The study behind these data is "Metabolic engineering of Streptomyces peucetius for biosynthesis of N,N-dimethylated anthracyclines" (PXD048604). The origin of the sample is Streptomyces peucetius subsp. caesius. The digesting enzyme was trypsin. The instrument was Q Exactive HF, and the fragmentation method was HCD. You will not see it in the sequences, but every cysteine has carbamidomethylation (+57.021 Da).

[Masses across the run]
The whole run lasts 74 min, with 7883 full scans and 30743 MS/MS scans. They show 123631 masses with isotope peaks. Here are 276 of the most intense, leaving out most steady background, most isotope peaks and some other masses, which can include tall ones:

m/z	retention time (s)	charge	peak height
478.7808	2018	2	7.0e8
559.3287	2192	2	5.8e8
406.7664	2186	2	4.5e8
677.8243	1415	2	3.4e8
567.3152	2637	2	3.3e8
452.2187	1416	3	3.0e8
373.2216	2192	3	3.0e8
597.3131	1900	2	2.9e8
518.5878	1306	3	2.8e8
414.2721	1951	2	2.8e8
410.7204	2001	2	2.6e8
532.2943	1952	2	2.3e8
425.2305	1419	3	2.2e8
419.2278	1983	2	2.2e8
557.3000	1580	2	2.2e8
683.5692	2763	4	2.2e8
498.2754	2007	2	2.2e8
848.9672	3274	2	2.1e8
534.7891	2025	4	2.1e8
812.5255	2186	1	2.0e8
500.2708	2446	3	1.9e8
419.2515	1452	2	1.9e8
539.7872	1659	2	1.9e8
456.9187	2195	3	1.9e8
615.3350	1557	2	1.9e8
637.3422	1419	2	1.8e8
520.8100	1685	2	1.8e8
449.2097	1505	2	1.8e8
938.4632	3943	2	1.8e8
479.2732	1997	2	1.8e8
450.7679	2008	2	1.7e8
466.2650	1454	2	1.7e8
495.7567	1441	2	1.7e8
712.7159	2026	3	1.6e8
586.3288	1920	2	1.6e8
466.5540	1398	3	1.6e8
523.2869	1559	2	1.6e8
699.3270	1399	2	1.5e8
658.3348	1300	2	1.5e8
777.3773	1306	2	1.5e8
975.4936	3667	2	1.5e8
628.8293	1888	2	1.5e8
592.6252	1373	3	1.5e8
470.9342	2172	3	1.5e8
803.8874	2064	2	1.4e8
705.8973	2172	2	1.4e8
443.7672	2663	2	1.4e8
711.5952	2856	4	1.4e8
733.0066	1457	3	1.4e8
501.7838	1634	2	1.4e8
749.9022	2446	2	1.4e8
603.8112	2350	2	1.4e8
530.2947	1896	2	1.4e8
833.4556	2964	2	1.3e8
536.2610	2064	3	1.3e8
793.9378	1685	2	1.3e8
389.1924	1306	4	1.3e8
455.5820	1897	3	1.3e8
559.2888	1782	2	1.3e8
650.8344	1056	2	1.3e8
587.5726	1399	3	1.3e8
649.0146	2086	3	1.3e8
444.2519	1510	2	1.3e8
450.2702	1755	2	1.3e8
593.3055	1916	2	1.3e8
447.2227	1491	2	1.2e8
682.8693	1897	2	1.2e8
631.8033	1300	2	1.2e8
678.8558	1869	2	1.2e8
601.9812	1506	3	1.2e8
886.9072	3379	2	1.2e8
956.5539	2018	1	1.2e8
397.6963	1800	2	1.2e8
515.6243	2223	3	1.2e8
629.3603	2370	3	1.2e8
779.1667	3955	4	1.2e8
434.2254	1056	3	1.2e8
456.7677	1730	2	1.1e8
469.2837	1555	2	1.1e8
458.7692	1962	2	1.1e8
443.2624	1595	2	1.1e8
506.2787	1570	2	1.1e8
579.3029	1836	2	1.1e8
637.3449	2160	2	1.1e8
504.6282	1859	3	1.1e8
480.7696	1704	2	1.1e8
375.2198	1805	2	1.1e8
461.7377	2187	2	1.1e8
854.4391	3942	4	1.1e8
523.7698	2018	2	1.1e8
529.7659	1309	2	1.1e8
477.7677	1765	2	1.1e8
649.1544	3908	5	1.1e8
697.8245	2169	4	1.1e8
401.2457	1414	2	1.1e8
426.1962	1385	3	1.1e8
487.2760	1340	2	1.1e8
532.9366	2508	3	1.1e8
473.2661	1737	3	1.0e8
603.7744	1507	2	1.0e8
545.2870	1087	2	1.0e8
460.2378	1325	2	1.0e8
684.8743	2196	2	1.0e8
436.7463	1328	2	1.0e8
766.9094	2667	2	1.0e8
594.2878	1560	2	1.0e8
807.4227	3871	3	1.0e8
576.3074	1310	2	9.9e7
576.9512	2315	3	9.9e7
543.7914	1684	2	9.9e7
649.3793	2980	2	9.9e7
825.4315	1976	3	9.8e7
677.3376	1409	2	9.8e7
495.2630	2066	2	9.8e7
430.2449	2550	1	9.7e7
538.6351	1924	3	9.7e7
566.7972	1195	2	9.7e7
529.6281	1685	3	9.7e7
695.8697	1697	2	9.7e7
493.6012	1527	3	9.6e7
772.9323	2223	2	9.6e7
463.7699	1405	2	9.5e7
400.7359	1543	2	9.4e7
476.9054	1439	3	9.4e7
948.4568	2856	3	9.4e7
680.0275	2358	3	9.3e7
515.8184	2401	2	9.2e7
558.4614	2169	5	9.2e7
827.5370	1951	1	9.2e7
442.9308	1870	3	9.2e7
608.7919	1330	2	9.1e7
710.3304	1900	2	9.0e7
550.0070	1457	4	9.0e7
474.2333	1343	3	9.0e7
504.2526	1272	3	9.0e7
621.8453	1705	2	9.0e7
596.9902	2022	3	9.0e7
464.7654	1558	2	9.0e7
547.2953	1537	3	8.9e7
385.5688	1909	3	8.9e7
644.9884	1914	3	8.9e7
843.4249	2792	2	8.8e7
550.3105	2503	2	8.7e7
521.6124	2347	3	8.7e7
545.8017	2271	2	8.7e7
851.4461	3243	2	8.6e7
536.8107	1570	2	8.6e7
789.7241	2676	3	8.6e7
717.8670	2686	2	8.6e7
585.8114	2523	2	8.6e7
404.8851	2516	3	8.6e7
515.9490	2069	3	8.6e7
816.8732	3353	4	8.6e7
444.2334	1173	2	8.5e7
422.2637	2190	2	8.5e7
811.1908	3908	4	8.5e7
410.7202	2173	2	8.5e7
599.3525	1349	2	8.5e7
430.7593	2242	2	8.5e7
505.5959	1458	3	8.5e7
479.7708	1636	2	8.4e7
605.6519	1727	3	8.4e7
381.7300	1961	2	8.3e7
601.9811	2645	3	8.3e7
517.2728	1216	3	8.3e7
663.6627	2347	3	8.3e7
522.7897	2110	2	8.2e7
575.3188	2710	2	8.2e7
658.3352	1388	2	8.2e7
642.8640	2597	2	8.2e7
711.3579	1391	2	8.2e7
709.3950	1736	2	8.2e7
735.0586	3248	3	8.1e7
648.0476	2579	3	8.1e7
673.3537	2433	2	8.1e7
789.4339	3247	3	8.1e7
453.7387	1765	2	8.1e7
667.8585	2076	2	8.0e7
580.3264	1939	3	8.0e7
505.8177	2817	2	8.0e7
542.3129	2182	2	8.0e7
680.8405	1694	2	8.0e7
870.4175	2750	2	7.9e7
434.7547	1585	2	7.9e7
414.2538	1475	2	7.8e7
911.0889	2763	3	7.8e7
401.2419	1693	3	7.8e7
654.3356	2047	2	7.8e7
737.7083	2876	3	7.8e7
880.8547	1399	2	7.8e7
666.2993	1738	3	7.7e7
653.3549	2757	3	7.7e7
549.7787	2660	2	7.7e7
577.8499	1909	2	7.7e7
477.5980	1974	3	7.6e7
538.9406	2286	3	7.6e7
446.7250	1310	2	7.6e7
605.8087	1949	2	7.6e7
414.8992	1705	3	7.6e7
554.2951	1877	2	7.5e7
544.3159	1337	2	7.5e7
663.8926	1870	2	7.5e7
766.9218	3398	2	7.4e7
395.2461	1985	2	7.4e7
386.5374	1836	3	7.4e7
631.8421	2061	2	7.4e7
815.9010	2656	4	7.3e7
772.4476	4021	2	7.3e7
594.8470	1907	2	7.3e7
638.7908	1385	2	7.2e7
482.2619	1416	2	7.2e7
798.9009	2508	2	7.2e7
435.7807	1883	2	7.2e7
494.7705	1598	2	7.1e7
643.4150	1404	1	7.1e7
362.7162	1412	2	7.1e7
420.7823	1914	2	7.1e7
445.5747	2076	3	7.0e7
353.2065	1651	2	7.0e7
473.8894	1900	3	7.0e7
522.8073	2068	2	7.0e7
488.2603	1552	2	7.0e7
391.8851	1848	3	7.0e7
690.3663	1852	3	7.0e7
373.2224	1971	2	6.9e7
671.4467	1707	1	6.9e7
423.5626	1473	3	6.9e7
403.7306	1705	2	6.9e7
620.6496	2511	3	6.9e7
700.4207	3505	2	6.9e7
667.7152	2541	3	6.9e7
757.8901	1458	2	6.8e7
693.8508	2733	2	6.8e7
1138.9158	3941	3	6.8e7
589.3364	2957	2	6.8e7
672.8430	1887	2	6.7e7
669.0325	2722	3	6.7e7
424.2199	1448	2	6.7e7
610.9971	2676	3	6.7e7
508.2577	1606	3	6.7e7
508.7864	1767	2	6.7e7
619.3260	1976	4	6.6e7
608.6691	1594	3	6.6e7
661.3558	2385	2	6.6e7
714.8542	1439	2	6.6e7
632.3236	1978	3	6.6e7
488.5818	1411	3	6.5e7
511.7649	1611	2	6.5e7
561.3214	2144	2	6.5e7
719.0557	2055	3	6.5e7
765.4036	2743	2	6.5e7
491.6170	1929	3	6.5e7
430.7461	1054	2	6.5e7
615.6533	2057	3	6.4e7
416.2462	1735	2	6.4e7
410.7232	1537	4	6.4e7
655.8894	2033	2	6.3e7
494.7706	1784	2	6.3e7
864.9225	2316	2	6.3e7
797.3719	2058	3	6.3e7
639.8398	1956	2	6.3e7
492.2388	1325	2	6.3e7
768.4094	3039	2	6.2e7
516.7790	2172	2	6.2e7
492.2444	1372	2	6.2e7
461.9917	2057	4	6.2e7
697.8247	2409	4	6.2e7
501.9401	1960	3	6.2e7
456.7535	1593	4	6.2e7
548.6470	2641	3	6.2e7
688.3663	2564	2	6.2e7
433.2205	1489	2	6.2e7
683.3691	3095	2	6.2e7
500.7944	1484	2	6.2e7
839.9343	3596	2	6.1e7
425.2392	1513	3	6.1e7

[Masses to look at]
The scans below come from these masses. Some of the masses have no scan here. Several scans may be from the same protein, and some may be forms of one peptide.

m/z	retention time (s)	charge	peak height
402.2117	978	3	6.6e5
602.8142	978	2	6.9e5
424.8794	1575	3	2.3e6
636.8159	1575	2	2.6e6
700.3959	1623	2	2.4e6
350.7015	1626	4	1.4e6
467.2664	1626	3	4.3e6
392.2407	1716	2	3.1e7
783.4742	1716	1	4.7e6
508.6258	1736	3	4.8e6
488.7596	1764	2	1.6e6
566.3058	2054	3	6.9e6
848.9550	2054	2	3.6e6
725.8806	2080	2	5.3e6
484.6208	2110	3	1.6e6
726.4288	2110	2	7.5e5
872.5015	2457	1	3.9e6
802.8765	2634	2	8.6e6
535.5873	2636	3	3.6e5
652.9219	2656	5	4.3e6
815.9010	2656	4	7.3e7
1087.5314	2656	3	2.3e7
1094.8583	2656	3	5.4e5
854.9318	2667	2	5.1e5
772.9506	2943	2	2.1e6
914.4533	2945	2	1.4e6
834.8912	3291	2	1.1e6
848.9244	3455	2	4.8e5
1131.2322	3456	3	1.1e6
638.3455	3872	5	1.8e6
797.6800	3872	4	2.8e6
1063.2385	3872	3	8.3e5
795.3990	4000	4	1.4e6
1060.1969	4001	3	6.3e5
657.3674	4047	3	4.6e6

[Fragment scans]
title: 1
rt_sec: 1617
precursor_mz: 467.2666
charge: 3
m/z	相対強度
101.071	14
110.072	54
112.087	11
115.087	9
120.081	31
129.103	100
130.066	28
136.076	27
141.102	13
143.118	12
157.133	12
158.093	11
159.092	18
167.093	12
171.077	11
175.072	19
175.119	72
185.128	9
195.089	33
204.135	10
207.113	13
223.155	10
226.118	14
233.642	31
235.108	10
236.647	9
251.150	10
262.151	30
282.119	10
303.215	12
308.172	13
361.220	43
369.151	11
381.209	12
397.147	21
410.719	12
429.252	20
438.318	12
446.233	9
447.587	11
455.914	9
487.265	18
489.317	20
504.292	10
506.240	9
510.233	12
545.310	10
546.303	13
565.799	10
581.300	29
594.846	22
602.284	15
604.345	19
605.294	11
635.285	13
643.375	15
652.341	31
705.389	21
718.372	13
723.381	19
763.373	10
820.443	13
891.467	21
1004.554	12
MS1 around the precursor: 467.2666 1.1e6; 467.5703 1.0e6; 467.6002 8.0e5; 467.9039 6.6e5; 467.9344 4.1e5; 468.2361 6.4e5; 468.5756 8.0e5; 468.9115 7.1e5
Annotation:
  112.087 imm. R-17
  136.076 imm. Y
  158.093 y(1)-17
  175.119 y(1)
  233.642 y(3)^2+
  303.215 y(2)
  410.719 y(7)^2+
  429.252 y(11)^3+
  545.310 y(9)^2+
  581.300 y(4)
  594.846 y(10)^2+
  643.375 y(11)^2+
  652.341 y(5)
  723.381 y(6)
  820.443 y(7)
Putative peptide: NPVRIPAADYKR (0.99)

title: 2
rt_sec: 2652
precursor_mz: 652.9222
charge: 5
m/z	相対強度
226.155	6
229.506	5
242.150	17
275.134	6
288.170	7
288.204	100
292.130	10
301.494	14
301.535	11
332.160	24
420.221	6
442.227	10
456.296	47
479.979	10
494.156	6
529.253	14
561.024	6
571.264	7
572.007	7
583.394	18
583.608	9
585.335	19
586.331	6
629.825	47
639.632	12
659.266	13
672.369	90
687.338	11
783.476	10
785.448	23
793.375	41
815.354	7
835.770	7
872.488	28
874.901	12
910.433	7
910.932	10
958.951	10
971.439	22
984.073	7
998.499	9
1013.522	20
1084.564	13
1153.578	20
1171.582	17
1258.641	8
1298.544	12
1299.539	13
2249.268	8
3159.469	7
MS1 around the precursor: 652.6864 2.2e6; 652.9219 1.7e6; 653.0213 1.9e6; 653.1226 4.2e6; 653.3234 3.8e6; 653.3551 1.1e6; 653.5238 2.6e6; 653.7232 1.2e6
Annotation:
  242.150 b(3)
  288.204 y(2)
  292.130 internal GYA
  332.160 internal PAY
  420.221 y(10)^3+
  442.227 b(5)
  529.253 y(13)^3+
  583.608 y(14)^3+
  629.825 y(10)^2+
  639.632 y(16)^3+
  659.266 internal PAYPDD
  687.338 y(11)^2+
  793.375 y(13)^2+
  874.901 y(14)^2+
  910.433 y(15)^2+
  910.932 y(15)^2+ isotope
  958.951 y(16)^2+
  1258.641 y(10)
Putative peptide: AAVAELQEQGYALPAYPDDPKTDEERDIR (0.90)
Likely interfering peptide: TRVLLAEDDASISEPLAR, charge 3, m/z 652.69; its peaks: y(4) 456.296, b(5) 583.394, y(5) 585.335, y(6) 672.369, b(7) 783.476, y(7) 785.448, y(8) 872.488, b(9) 1013.522, b(10) 1084.564

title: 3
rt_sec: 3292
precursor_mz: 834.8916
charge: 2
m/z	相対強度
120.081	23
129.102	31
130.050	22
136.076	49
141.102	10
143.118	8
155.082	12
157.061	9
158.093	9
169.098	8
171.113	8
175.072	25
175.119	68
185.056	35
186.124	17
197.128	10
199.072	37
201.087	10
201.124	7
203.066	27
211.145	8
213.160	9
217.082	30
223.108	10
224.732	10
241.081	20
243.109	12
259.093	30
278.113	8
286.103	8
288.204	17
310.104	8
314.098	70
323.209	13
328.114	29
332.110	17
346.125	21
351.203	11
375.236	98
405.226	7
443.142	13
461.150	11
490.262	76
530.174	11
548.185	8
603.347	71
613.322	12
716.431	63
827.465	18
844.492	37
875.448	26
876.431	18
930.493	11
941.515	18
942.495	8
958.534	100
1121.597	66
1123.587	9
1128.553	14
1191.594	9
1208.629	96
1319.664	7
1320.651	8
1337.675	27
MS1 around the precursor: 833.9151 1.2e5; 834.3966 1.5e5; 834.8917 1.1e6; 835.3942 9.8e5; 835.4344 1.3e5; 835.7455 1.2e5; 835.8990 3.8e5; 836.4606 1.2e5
Annotation:
  136.076 imm. Y
  158.093 y(1)-17
  175.072 a(2)
  175.119 y(1)
  185.056 b(2)-18
  199.072 internal SE-18
  201.124 internal SL
  203.066 b(2)
  217.082 internal SE
  241.081 internal EE-18
  243.109 internal NQ
  259.093 internal EE
  278.113 internal YN
  288.204 y(2)
  314.098 b(3)-18
  328.114 internal SEE-18
  332.110 b(3)
  346.125 internal SEE
  375.236 y(3)
  443.142 b(4)-18
  461.150 b(4)
  490.262 y(4)
  530.174 b(5)-18
  548.185 b(5)
  603.347 y(5)
  716.431 y(6)
  827.465 y(7)-17
  844.492 y(7)
  941.515 y(8)-17
  958.534 y(8)
  1121.597 y(9)
  1191.594 y(10)-17
  1208.629 y(10)
  1319.664 y(11)-18
  1320.651 y(11)-17
  1337.675 y(11)
Putative peptide: DSEESYNQLLDSLR (0.99)

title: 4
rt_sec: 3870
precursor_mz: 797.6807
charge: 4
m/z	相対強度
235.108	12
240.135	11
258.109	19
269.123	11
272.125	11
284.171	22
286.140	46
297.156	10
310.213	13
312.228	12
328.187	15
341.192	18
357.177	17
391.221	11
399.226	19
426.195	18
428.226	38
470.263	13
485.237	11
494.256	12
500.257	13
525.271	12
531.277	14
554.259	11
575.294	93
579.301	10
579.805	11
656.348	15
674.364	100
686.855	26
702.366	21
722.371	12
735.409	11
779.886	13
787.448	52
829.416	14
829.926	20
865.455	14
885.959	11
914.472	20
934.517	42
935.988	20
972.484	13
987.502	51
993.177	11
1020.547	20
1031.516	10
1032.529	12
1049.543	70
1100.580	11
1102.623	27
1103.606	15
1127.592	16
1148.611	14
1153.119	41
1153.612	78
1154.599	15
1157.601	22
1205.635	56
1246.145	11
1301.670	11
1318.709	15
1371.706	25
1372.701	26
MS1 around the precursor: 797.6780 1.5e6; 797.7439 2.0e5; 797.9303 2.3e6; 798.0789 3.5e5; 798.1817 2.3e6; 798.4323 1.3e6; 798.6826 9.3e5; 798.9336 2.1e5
Annotation:
  235.108 internal FS
  258.109 internal DAA
  272.125 internal GVD
  284.171 y(2)
  286.140 internal VDA
  312.228 b(3)
  328.187 internal LVD
  341.192 y(3)
  357.177 internal VDAA
  391.221 internal PHR
  399.226 internal LVDA
  428.226 y(4)
  525.271 y(9)^2+
  575.294 y(5)
  656.348 y(6)-18
  674.364 y(6)
  702.366 internal PHRPVD
  735.409 b(14)^2+
  787.448 y(7)
  934.517 y(8)
  1020.547 b(20)^2+
  1032.529 y(9)-17
  1049.543 y(9)
  1100.580 b(11)-17
  1127.592 b(22)^2+
  1148.611 y(10)
  1153.119 y(21)^2+
  1153.612 y(21)^2+ isotope
  1205.635 y(11)
  1246.145 y(23)^2+
  1318.709 y(12)
  1372.701 y(26)-17^2+
Putative peptide: VLVDAAQSVPHRPVDVADLGVDFLVFSGHK (0.99)

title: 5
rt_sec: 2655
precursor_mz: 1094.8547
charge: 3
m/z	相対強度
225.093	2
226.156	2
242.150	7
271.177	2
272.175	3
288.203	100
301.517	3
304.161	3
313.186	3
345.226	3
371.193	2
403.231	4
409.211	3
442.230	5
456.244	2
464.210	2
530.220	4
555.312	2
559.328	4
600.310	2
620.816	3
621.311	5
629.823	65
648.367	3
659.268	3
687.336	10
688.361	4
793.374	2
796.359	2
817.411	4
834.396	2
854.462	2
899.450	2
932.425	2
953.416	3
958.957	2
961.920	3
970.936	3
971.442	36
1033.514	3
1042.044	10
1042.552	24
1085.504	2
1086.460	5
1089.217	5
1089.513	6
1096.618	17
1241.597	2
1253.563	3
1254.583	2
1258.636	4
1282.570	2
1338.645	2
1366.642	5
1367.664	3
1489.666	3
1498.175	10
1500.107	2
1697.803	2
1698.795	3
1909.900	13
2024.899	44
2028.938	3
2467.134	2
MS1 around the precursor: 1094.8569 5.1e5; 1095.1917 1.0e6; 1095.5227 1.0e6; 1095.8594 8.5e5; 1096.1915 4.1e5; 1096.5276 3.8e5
Relative to scan 2, this peptide measures about 21.97 Da heavier. The peaks in common include scan 2's b(3), b(5), y(2), y(10), y(10)^2+, y(11)^2+, y(13)^2+ and y(16)^2+.
Annotation:
  226.156 internal PK
  242.150 b(3)
  271.177 y(2)-17
  288.203 y(2)
  313.186 b(4)
  371.193 internal ELQ
  403.231 y(3)
  409.211 y(6)^2+
  442.230 b(5)
  530.220 internal DEER
  555.312 b(6)
  559.328 y(4)
  620.816 y(10)-18^2+
  621.311 y(10)-17^2+
  629.823 y(10)^2+
  659.268 internal PAYPDD
  687.336 y(11)^2+
  688.361 y(5)
  793.374 y(13)^2+
  817.411 y(6)
  834.396 b(8)
  932.425 y(7)
  958.957 y(16)^2+
  1241.597 y(10)-17
  1253.563 b(12)
  1258.636 y(10)
  1366.642 b(13)
  1489.666 b(27)-17^2+
  1498.175 b(27)^2+
  1697.803 b(16)
  1698.795 b(16) isotope
  1909.900 b(18)
  2024.899 b(19)
Putative peptide: AAVAELQEQGYALPAYPDDPKTDEERDIR + a sodium ion in place of a proton (+21.982 Da) (site open) (0.90)

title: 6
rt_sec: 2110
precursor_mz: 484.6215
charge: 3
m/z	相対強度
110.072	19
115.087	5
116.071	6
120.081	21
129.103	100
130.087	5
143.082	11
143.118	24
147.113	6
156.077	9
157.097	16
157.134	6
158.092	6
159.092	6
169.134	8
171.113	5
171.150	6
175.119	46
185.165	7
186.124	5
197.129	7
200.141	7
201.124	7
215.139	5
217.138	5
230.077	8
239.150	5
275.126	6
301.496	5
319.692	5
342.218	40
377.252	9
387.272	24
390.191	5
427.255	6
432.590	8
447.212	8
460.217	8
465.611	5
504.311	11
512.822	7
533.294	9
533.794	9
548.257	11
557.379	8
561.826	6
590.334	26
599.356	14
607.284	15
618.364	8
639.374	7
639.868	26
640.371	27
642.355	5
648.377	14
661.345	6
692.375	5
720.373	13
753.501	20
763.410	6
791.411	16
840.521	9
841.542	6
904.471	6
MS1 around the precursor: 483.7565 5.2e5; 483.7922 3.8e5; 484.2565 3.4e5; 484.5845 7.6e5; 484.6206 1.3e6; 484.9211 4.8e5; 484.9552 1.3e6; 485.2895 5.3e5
Annotation:
  129.103 a(2)
  157.097 b(2)
  158.092 y(1)-17
  175.119 y(1)
  387.272 y(3)
  427.255 b(8)^2+
  432.590 y(11)^3+
  465.611 y(12)^3+
  504.311 y(8)-17^2+
  512.822 y(8)^2+
  533.294 b(10)^2+
  533.794 b(10)^2+ isotope
  561.826 y(9)-17^2+
  590.334 y(10)-17^2+
  599.356 y(5)
  639.374 b(12)^2+
  639.868 y(11)-17^2+
  640.371 y(11)-17^2+ isotope
  648.377 y(11)^2+
Putative peptide: GVVGDLRRPDVLR (0.90)
From: Kynureninase (kynU, A0ABY6I9D9)

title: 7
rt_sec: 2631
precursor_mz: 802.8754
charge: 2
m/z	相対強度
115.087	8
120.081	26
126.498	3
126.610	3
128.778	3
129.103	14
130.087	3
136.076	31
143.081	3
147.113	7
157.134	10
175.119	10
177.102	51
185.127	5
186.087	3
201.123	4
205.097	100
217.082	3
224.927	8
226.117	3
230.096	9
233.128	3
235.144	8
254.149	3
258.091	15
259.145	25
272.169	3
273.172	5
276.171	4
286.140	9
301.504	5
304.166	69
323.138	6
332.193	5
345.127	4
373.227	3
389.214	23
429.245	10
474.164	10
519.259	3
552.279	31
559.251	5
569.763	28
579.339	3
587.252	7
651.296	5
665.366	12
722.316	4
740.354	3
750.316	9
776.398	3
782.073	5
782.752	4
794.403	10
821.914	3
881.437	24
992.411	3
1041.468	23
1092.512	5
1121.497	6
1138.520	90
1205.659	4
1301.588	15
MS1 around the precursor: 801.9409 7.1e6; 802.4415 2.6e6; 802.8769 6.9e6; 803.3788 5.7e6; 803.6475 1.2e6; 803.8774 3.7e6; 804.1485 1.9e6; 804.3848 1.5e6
Annotation:
  120.081 imm. F
  129.103 y(1)-18
  130.087 y(1)-17
  136.076 imm. Y
  147.113 y(1)
  177.102 a(2)
  186.087 internal GQ
  205.097 b(2)
  217.082 internal SE
  230.096 internal PC-28
  258.091 internal PC
  276.171 a(3)
  304.166 b(3)
  332.193 y(3)
  389.214 y(4)
  474.164 internal PCSE
  552.279 y(5)
  569.763 y(10)^2+
  587.252 internal PCSEI
  651.296 y(11)^2+
  665.366 y(6)
  750.316 internal PCSEIY
  776.398 y(7)-18
  794.403 y(7)
  881.437 y(8)
  1041.468 y(9)
  1121.497 y(10)-17
  1138.520 y(10)
  1301.588 y(11)
Putative peptide: GFVYPCSEIYGGQK (0.99)

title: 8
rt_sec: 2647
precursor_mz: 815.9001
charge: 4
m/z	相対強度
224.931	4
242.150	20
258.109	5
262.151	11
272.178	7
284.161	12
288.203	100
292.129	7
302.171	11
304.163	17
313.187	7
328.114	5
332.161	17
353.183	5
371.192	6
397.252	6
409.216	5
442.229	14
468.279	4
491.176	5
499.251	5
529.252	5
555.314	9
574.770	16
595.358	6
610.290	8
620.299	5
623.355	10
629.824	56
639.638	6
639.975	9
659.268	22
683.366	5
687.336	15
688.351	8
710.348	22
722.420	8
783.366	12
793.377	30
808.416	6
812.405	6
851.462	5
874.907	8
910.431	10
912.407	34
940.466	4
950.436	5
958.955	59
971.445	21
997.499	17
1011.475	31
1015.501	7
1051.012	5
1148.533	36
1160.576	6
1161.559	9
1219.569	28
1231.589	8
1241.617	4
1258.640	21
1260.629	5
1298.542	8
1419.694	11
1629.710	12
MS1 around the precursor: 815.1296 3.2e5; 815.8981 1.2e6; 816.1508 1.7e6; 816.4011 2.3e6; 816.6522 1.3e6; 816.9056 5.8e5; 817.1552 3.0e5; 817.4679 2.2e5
Same neutral mass as scan 2, in a different charge state and at about the same time. Shared peaks include scan 2's y(10)^2+, y(11)^2+, y(13)^2+, y(13)^3+, y(14)^2+, y(15)^2+, y(16)^2+ and y(16)^3+.
Annotation:
  242.150 b(3)
  258.109 internal QE
  288.203 y(2)
  292.129 internal GYA
  313.187 b(4)
  328.114 internal PDD
  332.161 internal PAY
  353.183 internal ELQ-18
  371.192 internal ELQ
  409.216 y(6)^2+
  442.229 b(5)
  491.176 internal YPDD
  499.251 internal LQEQ
  529.252 y(13)^3+
  555.314 b(6)
  629.824 y(10)^2+
  639.638 y(16)^3+
  639.975 y(16)^3+ isotope
  659.268 internal PAYPDD
  683.366 b(7)
  687.336 y(11)^2+
  793.377 y(13)^2+
  812.405 b(8)
  874.907 y(14)^2+
  910.431 y(15)^2+
  940.466 b(9)
  950.436 y(16)-17^2+
  958.955 y(16)^2+
  997.499 b(10)
  1015.501 y(17)^2+
  1051.012 y(18)^2+
  1231.589 b(12)
  1241.617 y(10)-17
  1258.640 y(10)
Putative peptide: AAVAELQEQGYALPAYPDDPKTDEERDIR (0.99)

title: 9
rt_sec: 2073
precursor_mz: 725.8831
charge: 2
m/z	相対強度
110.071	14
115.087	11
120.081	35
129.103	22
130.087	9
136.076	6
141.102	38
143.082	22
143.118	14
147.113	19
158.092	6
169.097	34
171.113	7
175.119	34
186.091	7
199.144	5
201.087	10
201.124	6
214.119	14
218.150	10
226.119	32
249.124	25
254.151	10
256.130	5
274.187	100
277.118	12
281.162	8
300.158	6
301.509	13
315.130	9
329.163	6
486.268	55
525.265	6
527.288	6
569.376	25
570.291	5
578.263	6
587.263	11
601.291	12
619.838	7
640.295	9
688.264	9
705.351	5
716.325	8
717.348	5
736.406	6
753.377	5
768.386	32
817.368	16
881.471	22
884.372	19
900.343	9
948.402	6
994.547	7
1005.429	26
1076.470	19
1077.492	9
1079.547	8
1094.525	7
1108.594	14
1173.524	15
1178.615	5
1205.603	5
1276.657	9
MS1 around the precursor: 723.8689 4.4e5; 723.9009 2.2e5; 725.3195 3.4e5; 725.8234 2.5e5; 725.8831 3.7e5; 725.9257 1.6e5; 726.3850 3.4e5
Annotation: none made
Putative peptide: unassigned

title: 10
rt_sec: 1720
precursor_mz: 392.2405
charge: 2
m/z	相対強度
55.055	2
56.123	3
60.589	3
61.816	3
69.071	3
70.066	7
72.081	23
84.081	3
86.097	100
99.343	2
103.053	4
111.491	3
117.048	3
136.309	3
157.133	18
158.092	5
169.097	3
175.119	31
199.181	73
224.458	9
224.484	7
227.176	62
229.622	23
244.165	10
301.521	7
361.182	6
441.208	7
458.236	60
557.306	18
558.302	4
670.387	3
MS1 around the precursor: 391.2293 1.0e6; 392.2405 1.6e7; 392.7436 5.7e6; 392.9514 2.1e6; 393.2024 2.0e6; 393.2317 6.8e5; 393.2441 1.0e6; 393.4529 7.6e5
Annotation:
  70.066 imm. P
  72.081 imm. V
  86.097 imm. L/I
  158.092 y(1)-17
  169.097 internal PA
  175.119 y(1)
  199.181 a(2)
  227.176 b(2)
  229.622 y(4)^2+
  361.182 y(3)
  441.208 y(4)-17
  458.236 y(4)
  557.306 y(5)
  670.387 y(6)
Putative peptide: ILVPADR (0.98)

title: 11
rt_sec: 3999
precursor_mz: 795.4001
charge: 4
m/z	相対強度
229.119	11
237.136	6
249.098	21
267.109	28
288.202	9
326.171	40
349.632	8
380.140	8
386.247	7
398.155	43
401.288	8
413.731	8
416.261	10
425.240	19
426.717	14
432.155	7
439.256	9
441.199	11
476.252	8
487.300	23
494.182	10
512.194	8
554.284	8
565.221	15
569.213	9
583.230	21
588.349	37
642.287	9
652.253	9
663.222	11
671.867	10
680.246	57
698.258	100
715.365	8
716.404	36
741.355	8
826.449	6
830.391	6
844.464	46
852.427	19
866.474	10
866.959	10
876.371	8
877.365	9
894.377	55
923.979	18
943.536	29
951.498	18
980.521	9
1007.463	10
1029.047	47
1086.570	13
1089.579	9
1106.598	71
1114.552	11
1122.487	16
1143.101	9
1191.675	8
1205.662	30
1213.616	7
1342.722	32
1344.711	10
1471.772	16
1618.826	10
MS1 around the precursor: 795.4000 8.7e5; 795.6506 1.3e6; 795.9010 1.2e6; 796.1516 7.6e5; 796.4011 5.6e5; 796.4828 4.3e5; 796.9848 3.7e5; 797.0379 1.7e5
Annotation:
  229.119 internal LD
  237.136 internal HV
  249.098 b(2)-18
  267.109 b(2)
  288.202 y(2)
  326.171 internal LDP
  349.632 b(6)^2+
  380.140 b(3)-18
  398.155 b(3)
  413.731 y(7)-18^2+
  416.261 y(3)
  425.240 internal DPVL
  432.155 internal MNAD
  439.256 internal LDPL
  441.199 internal DPLD
  487.300 y(4)
  494.182 b(4)-18
  512.194 b(4)
  565.221 b(5)-18
  583.230 b(5)
  588.349 y(5)
  671.867 y(11)^2+
  680.246 b(6)-18
  698.258 b(6)
  715.365 internal PLDLFE
  716.404 y(6)
  826.449 y(7)-18
  844.464 y(7)
  866.474 y(14)^2+
  876.371 b(8)-18
  894.377 b(8)
  923.979 y(15)^2+
  943.536 y(8)
  980.521 y(16)^2+
  1007.463 b(9)
  1029.047 y(17)^2+
  1086.570 y(18)^2+
  1089.579 y(9)-17
  1106.598 y(9)
  1122.487 b(10)
  1143.101 y(19)^2+
  1205.662 y(10)
  1342.722 y(11)
  1471.772 y(12)
  1618.826 y(13)
Putative peptide: EHMNADPVLDPLDLFEHVYVQQTAQLR (0.99)

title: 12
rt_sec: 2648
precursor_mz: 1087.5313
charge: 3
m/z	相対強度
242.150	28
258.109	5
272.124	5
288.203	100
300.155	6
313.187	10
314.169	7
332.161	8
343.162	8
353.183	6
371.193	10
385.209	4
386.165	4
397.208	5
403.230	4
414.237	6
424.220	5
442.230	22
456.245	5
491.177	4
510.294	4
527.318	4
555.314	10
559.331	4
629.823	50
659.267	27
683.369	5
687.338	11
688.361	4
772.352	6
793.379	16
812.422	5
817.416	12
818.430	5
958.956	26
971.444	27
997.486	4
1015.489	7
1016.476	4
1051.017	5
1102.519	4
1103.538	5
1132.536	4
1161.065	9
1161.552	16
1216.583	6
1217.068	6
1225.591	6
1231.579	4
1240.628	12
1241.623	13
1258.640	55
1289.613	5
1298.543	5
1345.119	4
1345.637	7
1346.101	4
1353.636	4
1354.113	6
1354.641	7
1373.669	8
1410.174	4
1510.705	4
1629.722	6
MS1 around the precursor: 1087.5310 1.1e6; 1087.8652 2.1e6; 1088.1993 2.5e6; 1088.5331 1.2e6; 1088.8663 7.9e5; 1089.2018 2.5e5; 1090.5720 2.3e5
Same neutral mass as scan 8, in a different charge state and at about the same time. Shared peaks include that scan's y(2), y(10), y(10)^2+, y(11)^2+, y(13)^2+, y(16)^2+, y(17)^2+ and y(18)^2+.
Annotation:
  242.150 b(3)
  258.109 internal QE
  288.203 y(2)
  300.155 internal VAE
  313.187 b(4)
  314.169 internal AEL
  332.161 internal PAY
  353.183 internal ELQ-18
  371.193 internal ELQ
  386.165 internal QEQ
  403.230 y(3)
  414.237 a(5)
  424.220 b(5)-18
  442.230 b(5)
  491.177 internal YPDD
  527.318 a(6)
  555.314 b(6)
  559.331 y(4)
  629.823 y(10)^2+
  659.267 internal PAYPDD
  683.369 b(7)
  687.338 y(11)^2+
  793.379 y(13)^2+
  812.422 b(8)
  817.416 y(6)
  958.956 y(16)^2+
  997.486 b(10)
  1015.489 y(17)^2+
  1016.476 y(8)-17
  1051.017 y(18)^2+
  1132.536 y(19)^2+
  1161.065 y(20)^2+
  1216.583 y(21)-17^2+
  1231.579 b(12)
  1240.628 y(10)-18
  1241.623 y(10)-17
  1258.640 y(10)
  1289.613 y(22)^2+
  1345.119 y(23)-17^2+
  1353.636 y(23)^2+
  1373.669 y(11)
  1410.174 y(24)^2+
Putative peptide: AAVAELQEQGYALPAYPDDPKTDEERDIR (0.99)

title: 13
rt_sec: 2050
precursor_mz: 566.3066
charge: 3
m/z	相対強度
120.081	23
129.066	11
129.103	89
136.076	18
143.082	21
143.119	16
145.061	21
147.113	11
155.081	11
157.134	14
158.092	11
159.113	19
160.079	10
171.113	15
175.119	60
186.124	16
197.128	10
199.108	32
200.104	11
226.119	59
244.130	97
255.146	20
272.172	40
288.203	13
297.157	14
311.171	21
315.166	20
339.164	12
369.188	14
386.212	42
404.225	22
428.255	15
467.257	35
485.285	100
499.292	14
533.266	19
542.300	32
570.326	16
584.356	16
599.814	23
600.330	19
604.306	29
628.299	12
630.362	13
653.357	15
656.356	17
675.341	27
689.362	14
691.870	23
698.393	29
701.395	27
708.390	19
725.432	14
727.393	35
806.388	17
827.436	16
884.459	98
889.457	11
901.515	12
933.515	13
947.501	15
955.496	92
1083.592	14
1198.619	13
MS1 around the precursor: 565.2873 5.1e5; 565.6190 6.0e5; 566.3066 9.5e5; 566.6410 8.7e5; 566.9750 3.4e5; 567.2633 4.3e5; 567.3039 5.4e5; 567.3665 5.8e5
Annotation:
  129.066 internal AG
  143.082 internal AA
  143.119 internal VA-28
  145.061 b(2)
  158.092 y(1)-17
  171.113 internal VA
  175.119 y(1)
  226.119 b(3)-18
  244.130 b(3)
  255.146 y(2)-17
  272.172 y(2)
  297.157 b(4)-18
  311.171 internal VNP
  315.166 b(4)
  369.188 y(3)-17
  386.212 y(3)
  485.285 y(4)
  499.292 b(6)
  542.300 y(10)^2+
  584.356 y(5)
  599.814 y(11)^2+
  656.356 b(14)^2+
  691.870 y(13)^2+
  698.393 y(6)
  727.393 y(14)^2+
  827.436 y(7)
  884.459 y(8)
  955.496 y(9)
  1083.592 y(10)
  1198.619 y(11)
Putative peptide: SGVAALDKAGENVVNPR (0.99)

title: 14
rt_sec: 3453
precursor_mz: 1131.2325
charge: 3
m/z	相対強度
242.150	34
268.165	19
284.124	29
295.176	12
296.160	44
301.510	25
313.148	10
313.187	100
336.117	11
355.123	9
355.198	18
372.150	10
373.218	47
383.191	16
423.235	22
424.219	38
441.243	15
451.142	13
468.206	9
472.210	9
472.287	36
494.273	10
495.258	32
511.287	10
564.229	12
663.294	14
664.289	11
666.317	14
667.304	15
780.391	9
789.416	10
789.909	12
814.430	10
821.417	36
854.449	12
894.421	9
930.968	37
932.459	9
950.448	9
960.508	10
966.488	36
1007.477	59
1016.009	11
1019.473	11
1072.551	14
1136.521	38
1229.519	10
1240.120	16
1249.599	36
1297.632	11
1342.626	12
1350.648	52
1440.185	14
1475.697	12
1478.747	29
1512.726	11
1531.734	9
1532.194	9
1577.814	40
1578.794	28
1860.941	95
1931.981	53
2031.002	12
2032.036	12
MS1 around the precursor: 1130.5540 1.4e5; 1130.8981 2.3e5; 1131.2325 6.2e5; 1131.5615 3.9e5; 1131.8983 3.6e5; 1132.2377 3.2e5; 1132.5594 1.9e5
Annotation:
  242.150 internal LQ
  268.165 internal VAP
  284.124 internal PAD
  295.176 b(3)-18
  296.160 b(3)-17
  313.187 b(3)
  336.117 internal DGY
  372.150 internal QAGD
  373.218 y(3)
  383.191 internal PADV
  423.235 b(4)-18
  424.219 b(4)-17
  441.243 b(4)
  451.142 internal DGYD
  472.287 y(4)
  494.273 b(5)-18
  495.258 b(5)-17
  511.287 internal PADVK
  666.317 b(7)-18
  667.304 b(7)-17
  780.391 b(8)-17
  789.416 y(14)^2+
  821.417 y(7)
  894.421 b(9)-18
  930.968 y(17)^2+
  932.459 y(8)-18
  950.448 y(8)
  966.488 y(18)^2+
  1007.477 y(9)
  1016.009 y(19)^2+
  1072.551 y(20)^2+
  1136.521 y(10)
  1240.120 y(23)^2+
  1249.599 y(11)
  1297.632 y(24)^2+
  1342.626 b(13)-18
  1350.648 y(12)
  1440.185 y(27)^2+
  1475.697 y(28)^2+
  1478.747 y(13)
  1512.726 b(15)-18
  1577.814 y(14)
  1860.941 y(17)
  1931.981 y(18)
Putative peptide: QALQAGDIDGYDLVAPADVKTLEGEGYEVPTR via the M+1 peak (0.99)

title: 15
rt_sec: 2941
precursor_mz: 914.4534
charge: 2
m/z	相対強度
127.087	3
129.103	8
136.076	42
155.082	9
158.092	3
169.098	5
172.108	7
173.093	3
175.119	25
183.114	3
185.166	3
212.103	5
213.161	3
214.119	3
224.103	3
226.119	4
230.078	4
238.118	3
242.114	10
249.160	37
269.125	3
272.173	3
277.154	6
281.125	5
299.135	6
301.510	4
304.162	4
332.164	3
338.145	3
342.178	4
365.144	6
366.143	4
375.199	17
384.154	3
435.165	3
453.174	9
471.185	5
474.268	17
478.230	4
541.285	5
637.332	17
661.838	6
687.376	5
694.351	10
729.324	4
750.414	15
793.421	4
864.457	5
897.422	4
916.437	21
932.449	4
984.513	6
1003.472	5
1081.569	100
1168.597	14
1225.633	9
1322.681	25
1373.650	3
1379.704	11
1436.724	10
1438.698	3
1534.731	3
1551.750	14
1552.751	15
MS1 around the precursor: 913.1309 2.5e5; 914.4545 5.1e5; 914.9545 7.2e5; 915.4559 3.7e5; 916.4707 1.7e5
Annotation:
  127.087 internal GP-28
  136.076 imm. Y
  155.082 internal GP
  158.092 y(1)-17
  169.098 internal PA
  175.119 y(1)
  212.103 internal GGP
  224.103 internal PGS-18
  230.078 internal N[Deamidated]GG
  242.114 internal PGS
  249.160 a(2)
  269.125 internal GGPG
  277.154 b(2)
  299.135 internal GPGS
  304.162 y(2)
  332.164 internal PAY
  375.199 y(3)
  474.268 y(4)
  541.285 y(9)^2+
  637.332 y(5)
  661.838 y(12)^2+
  729.324 b(8)-18
  750.414 y(6)
  897.422 b(10)-18
  984.513 y(8)
  1081.569 y(9)
  1168.597 y(10)
  1225.633 y(11)
  1322.681 y(12)
  1379.704 y(13)
  1436.724 y(14)
  1534.731 y(15)-17
  1551.750 y(15)
  1552.751 y(15) isotope
Putative peptide: YLN[Deamidated]GGPGSPAYLYVAER (0.90)
From: Kynureninase (kynU, A0ABY6I9D9)

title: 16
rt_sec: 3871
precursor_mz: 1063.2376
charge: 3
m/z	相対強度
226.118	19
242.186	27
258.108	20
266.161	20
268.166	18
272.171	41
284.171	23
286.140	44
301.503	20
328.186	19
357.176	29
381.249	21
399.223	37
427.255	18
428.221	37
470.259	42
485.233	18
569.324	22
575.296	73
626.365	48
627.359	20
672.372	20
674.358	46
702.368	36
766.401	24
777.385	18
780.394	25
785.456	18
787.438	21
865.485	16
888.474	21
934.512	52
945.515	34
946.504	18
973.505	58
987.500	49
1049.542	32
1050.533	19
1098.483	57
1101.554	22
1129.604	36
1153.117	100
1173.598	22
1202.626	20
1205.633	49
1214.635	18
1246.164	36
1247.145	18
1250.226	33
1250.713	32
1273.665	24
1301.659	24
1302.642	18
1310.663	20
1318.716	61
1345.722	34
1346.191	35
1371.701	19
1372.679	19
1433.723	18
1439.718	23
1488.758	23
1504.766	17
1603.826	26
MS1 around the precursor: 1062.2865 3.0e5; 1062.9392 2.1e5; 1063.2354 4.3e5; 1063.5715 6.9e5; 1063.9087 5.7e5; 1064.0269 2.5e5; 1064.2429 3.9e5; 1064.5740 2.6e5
The same neutral mass as scan 4, in a different charge state and at about the same time. Recurring here: that scan's y(6), y(7), y(8), y(9), y(11), y(12), y(21)^2+ and y(23)^2+.
Annotation:
  258.108 internal DAA
  266.161 y(2)-18
  284.171 y(2)
  286.140 internal VDA
  328.186 internal LVD
  357.176 internal VDAA
  399.223 internal LVDA
  427.255 b(4)
  428.221 y(4)
  569.324 b(6)
  575.296 y(5)
  674.358 y(6)
  702.368 internal PHRPVD
  766.401 b(8)-18
  787.438 y(7)
  865.485 b(9)-18
  934.512 y(8)
  1049.542 y(9)
  1153.117 y(21)^2+
  1202.626 y(22)^2+
  1205.633 y(11)
  1246.164 y(23)^2+
  1301.659 y(24)-17^2+
  1318.716 y(12)
  1345.722 y(25)^2+
  1433.723 y(13)
  1504.766 y(14)
  1603.826 y(15)
Putative peptide: VLVDAAQSVPHRPVDVADLGVDFLVFSGHK (0.99)

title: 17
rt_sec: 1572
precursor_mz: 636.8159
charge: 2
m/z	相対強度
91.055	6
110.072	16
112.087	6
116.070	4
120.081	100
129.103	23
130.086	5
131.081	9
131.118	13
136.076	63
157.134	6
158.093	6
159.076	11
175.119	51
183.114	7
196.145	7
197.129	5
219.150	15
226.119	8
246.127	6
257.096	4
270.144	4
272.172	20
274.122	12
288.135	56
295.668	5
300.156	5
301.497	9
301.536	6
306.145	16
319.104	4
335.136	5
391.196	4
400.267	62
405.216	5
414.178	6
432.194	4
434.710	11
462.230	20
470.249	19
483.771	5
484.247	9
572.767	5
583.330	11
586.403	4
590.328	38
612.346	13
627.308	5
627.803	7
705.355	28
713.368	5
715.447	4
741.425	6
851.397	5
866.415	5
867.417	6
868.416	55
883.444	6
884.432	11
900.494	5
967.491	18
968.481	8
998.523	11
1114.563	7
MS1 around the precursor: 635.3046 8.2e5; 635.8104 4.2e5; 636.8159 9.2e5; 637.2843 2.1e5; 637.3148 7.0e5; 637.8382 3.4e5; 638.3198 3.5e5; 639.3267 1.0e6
Annotation:
  112.087 imm. R-17
  120.081 imm. F
  131.081 a(2)
  136.076 imm. Y
  158.093 y(1)-17
  159.076 b(2)
  175.119 y(1)
  288.135 b(3)-18
  295.668 y(5)^2+
  306.145 b(3)
  391.196 y(3)
  405.216 b(4)
  434.710 y(7)^2+
  462.230 y(4)
  484.247 y(8)^2+
  590.328 y(5)
  627.803 parent-18^2+
  705.355 y(6)
  851.397 y(7)-17
  868.416 y(7)
  967.491 y(8)
  1114.563 y(9)
Putative peptide: GTFVYDKATDR (0.99)

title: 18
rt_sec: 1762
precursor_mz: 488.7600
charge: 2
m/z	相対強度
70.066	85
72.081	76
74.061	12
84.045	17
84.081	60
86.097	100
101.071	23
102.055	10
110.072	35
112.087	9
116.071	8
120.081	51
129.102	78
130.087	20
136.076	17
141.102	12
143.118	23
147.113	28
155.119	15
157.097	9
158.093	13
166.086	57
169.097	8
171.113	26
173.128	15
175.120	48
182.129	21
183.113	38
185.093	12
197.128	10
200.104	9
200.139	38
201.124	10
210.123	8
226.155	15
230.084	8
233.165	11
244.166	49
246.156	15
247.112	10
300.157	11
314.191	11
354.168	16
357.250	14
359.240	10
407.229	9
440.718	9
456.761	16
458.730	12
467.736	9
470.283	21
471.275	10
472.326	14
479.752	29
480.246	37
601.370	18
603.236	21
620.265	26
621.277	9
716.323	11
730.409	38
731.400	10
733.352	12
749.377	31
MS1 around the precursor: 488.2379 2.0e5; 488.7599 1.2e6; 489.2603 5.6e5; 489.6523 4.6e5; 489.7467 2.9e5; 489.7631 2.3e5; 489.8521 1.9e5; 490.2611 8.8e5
Annotation:
  72.081 imm. V
  84.045 imm. E-18
  86.097 imm. L/I
  102.055 imm. E
  112.087 imm. R-17
  158.093 y(1)-17
  175.120 y(1)
  183.113 b(2)-64
  246.156 y(2)
  247.112 b(2)
  359.240 y(3)
  456.761 parent-64^2+
  472.326 y(4)
  479.752 parent-18^2+
  480.246 parent-17^2+
  601.370 y(5)
  730.409 y(6)
Putative peptide: VM[Oxidation]EELIAR (0.99)
From: Kynureninase (kynU, A0ABY6I9D9)

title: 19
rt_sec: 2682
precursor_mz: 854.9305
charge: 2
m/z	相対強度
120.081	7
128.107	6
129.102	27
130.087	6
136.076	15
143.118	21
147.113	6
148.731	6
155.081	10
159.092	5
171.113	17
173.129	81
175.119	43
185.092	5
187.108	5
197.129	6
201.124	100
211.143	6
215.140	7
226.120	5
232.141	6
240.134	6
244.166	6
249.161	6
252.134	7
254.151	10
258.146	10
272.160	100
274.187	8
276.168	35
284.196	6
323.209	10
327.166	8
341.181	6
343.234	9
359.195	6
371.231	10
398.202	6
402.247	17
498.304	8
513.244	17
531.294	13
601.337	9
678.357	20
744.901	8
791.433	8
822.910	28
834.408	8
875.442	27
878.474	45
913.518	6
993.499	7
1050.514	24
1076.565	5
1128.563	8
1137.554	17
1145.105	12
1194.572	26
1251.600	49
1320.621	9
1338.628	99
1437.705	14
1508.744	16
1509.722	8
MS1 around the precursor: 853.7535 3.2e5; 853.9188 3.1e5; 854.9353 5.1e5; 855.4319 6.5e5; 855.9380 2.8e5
Annotation:
  120.081 imm. F
  143.118 internal VA-28
  171.113 internal VA
  173.129 a(2)
  175.119 y(1)
  187.108 internal VS
  201.124 b(2)
  240.134 internal AVS-18
  244.166 a(3)
  254.151 b(3)-18
  258.146 internal AVS
  272.160 b(3)
  274.187 y(2)
  343.234 a(4)
  371.231 b(4)
  402.247 y(3)
  531.294 y(4)
  678.357 y(5)
  791.433 y(6)
  878.474 y(7)
  993.499 y(8)
  1050.514 y(9)
  1137.554 y(10)
  1194.572 y(11)
  1251.600 y(12)
  1320.621 y(13)-18
  1338.628 y(13)
  1437.705 y(14)
  1508.744 y(15)
Putative peptide: TVAVSGGSGDSLFEQVR (0.99)

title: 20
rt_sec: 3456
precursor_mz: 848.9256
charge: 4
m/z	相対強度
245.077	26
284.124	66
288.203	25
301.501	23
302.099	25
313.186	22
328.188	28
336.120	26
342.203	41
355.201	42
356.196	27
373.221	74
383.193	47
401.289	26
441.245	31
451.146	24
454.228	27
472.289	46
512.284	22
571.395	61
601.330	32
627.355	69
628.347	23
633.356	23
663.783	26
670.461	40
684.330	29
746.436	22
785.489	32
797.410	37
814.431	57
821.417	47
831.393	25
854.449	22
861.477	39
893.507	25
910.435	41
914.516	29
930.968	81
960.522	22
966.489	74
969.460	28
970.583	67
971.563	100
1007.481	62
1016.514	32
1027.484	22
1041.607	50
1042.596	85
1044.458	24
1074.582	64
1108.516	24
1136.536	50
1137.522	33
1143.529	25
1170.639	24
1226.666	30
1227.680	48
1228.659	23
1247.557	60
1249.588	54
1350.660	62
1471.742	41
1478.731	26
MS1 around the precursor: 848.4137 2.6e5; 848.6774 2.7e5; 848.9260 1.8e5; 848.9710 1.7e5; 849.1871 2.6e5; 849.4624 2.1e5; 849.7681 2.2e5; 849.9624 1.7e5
Annotation:
  284.124 internal PAD
  313.186 b(3)
  328.188 internal DLV
  336.120 internal DGY
  356.196 y(3)-17
  373.221 y(3)
  383.193 internal PADV
  441.245 b(4)
  451.146 internal DGYD
  472.289 y(4)
  512.284 b(5)
  601.330 y(5)
  684.330 b(7)
  797.410 b(8)
  821.417 y(7)
  930.968 y(17)^2+
  966.489 y(18)^2+
  969.460 b(10)
  1007.481 y(9)
  1136.536 y(10)
  1247.557 b(12)
  1249.588 y(11)
  1350.660 y(12)
  1478.731 y(13)
Putative peptide: QALQAGDIDGYDLVAPADVKTLEGEGYEVPTR via the M+2 peak (0.98)

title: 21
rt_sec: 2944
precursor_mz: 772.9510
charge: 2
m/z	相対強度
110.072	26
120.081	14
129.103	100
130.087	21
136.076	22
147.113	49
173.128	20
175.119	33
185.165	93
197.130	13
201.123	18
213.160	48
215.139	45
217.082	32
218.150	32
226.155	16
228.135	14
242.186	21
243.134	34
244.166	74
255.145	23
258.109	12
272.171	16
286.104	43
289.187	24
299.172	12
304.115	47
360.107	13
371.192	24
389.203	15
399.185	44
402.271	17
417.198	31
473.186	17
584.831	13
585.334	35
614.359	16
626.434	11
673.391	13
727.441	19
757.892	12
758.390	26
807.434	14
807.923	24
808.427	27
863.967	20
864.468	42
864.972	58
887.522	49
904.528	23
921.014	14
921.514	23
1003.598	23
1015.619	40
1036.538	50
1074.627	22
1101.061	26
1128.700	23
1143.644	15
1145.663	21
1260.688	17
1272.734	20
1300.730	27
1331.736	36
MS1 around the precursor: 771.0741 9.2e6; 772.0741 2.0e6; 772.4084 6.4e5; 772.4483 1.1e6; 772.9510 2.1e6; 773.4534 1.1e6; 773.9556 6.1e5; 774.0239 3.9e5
Annotation:
  129.103 y(1)-18
  130.087 y(1)-17
  147.113 y(1)
  201.123 y(2)-17
  217.082 b(2)
  218.150 y(2)
  286.104 b(3)-18
  289.187 y(3)
  304.115 b(3)
  389.203 a(4)
  399.185 b(4)-18
  402.271 y(4)
  417.198 b(4)
  673.391 y(7)
  887.522 y(9)
  1015.619 y(10)
  1128.700 y(11)
Putative peptide: TDSIIKLTAAEIAAK (0.99)

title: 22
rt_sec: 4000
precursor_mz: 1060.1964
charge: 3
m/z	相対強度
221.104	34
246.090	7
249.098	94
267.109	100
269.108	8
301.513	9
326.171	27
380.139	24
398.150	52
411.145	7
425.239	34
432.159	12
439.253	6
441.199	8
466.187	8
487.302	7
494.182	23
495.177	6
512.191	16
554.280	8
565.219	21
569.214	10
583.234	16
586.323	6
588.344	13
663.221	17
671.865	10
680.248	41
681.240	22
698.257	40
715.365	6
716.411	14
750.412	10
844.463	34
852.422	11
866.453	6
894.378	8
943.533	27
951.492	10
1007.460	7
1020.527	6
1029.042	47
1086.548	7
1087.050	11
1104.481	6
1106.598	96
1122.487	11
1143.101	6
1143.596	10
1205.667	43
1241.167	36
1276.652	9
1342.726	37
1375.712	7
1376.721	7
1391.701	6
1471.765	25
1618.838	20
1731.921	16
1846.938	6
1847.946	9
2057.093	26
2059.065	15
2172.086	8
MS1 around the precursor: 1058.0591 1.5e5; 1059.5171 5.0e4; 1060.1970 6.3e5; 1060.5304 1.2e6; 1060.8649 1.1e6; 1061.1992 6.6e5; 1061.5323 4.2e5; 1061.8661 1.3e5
Same neutral mass as scan 11, at another charge and at about the same time. Recurring here: scan 11's y(10), y(11), y(11)^2+, y(12), y(13), y(17)^2+, y(18)^2+ and y(19)^2+.
Annotation:
  246.090 internal MN
  249.098 b(2)-18
  267.109 b(2)
  269.108 internal HM
  326.171 internal LDP
  380.139 b(3)-18
  398.150 b(3)
  425.239 internal DPVL
  439.253 internal LDPL
  441.199 internal DPLD
  487.302 y(4)
  494.182 b(4)-18
  512.191 b(4)
  565.219 b(5)-18
  583.234 b(5)
  586.323 internal PLDLF
  588.344 y(5)
  671.865 y(11)^2+
  680.248 b(6)-18
  698.257 b(6)
  715.365 internal PLDLFE
  716.411 y(6)
  844.463 y(7)
  866.453 y(14)^2+
  894.378 b(8)
  943.533 y(8)
  1007.460 b(9)
  1020.527 y(17)-17^2+
  1029.042 y(17)^2+
  1086.548 y(18)^2+
  1087.050 y(18)^2+ isotope
  1104.481 b(10)-18
  1106.598 y(9)
  1122.487 b(10)
  1143.101 y(19)^2+
  1143.596 y(19)^2+ isotope
  1205.667 y(10)
  1241.167 y(21)^2+
  1342.726 y(11)
  1471.765 y(12)
  1618.838 y(13)
  1731.921 y(14)
  1846.938 y(15)
  1847.946 y(15) isotope
  2057.093 y(17)
  2172.086 y(18)
Putative peptide: EHMNADPVLDPLDLFEHVYVQQTAQLR (0.99)

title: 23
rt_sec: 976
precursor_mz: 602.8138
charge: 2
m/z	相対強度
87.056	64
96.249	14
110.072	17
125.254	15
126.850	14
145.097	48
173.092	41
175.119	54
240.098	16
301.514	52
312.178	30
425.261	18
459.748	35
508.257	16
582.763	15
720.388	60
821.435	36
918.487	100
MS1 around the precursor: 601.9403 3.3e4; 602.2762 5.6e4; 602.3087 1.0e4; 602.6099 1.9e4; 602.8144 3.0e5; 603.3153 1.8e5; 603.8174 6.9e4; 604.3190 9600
Annotation:
  87.056 imm. N
  110.072 imm. H
  145.097 a(2)
  173.092 b(2)
  175.119 y(1)
  312.178 y(2)
  425.261 y(3)
  459.748 y(8)^2+
  508.257 y(9)-17^2+
  720.388 y(6)
  821.435 y(7)
  918.487 y(8)
Putative peptide: TANPTGTHIHR (0.99)

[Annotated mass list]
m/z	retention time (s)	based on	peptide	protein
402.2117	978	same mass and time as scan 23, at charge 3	TANPTGTHIHR	-
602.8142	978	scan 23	TANPTGTHIHR	-
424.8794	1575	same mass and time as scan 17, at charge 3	GTFVYDKATDR	-
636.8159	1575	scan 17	GTFVYDKATDR	-
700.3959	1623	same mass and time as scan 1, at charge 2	NPVRIPAADYKR	-
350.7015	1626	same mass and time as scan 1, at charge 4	NPVRIPAADYKR	-
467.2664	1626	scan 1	NPVRIPAADYKR	-
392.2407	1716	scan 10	ILVPADR	-
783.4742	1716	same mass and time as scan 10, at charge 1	ILVPADR	-
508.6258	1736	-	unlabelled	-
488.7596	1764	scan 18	VM[Oxidation]EELIAR	kynU
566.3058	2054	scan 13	SGVAALDKAGENVVNPR	-
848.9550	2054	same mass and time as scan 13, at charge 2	SGVAALDKAGENVVNPR	-
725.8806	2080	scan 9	unlabelled	-
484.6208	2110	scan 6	GVVGDLRRPDVLR	kynU
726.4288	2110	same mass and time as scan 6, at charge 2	GVVGDLRRPDVLR	kynU
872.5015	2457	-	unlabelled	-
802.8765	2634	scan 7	GFVYPCSEIYGGQK	-
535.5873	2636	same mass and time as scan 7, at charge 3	GFVYPCSEIYGGQK	-
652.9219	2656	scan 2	AAVAELQEQGYALPAYPDDPKTDEERDIR	-
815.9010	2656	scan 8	AAVAELQEQGYALPAYPDDPKTDEERDIR	-
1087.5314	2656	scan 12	AAVAELQEQGYALPAYPDDPKTDEERDIR	-
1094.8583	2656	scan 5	AAVAELQEQGYALPAYPDDPKTDEERDIR plus a sodium ion in place of a proton (+21.982 Da), site not determined	-
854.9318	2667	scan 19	TVAVSGGSGDSLFEQVR	-
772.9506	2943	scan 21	TDSIIKLTAAEIAAK	-
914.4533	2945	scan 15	YLN[Deamidated]GGPGSPAYLYVAER	kynU
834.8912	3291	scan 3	DSEESYNQLLDSLR	-
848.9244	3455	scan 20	QALQAGDIDGYDLVAPADVKTLEGEGYEVPTR via the M+2 peak	-
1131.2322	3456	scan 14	QALQAGDIDGYDLVAPADVKTLEGEGYEVPTR via the M+1 peak	-
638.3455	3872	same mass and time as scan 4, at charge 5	VLVDAAQSVPHRPVDVADLGVDFLVFSGHK	-
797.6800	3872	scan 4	VLVDAAQSVPHRPVDVADLGVDFLVFSGHK	-
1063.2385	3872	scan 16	VLVDAAQSVPHRPVDVADLGVDFLVFSGHK	-
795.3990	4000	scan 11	EHMNADPVLDPLDLFEHVYVQQTAQLR	-
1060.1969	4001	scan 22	EHMNADPVLDPLDLFEHVYVQQTAQLR	-
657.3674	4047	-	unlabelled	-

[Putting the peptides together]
- Scans 6, 15 and 18: 3 peptides of Kynureninase (kynU, A0ABY6I9D9). These scans cover residues 224-240 and 351-371 of its 395 residues.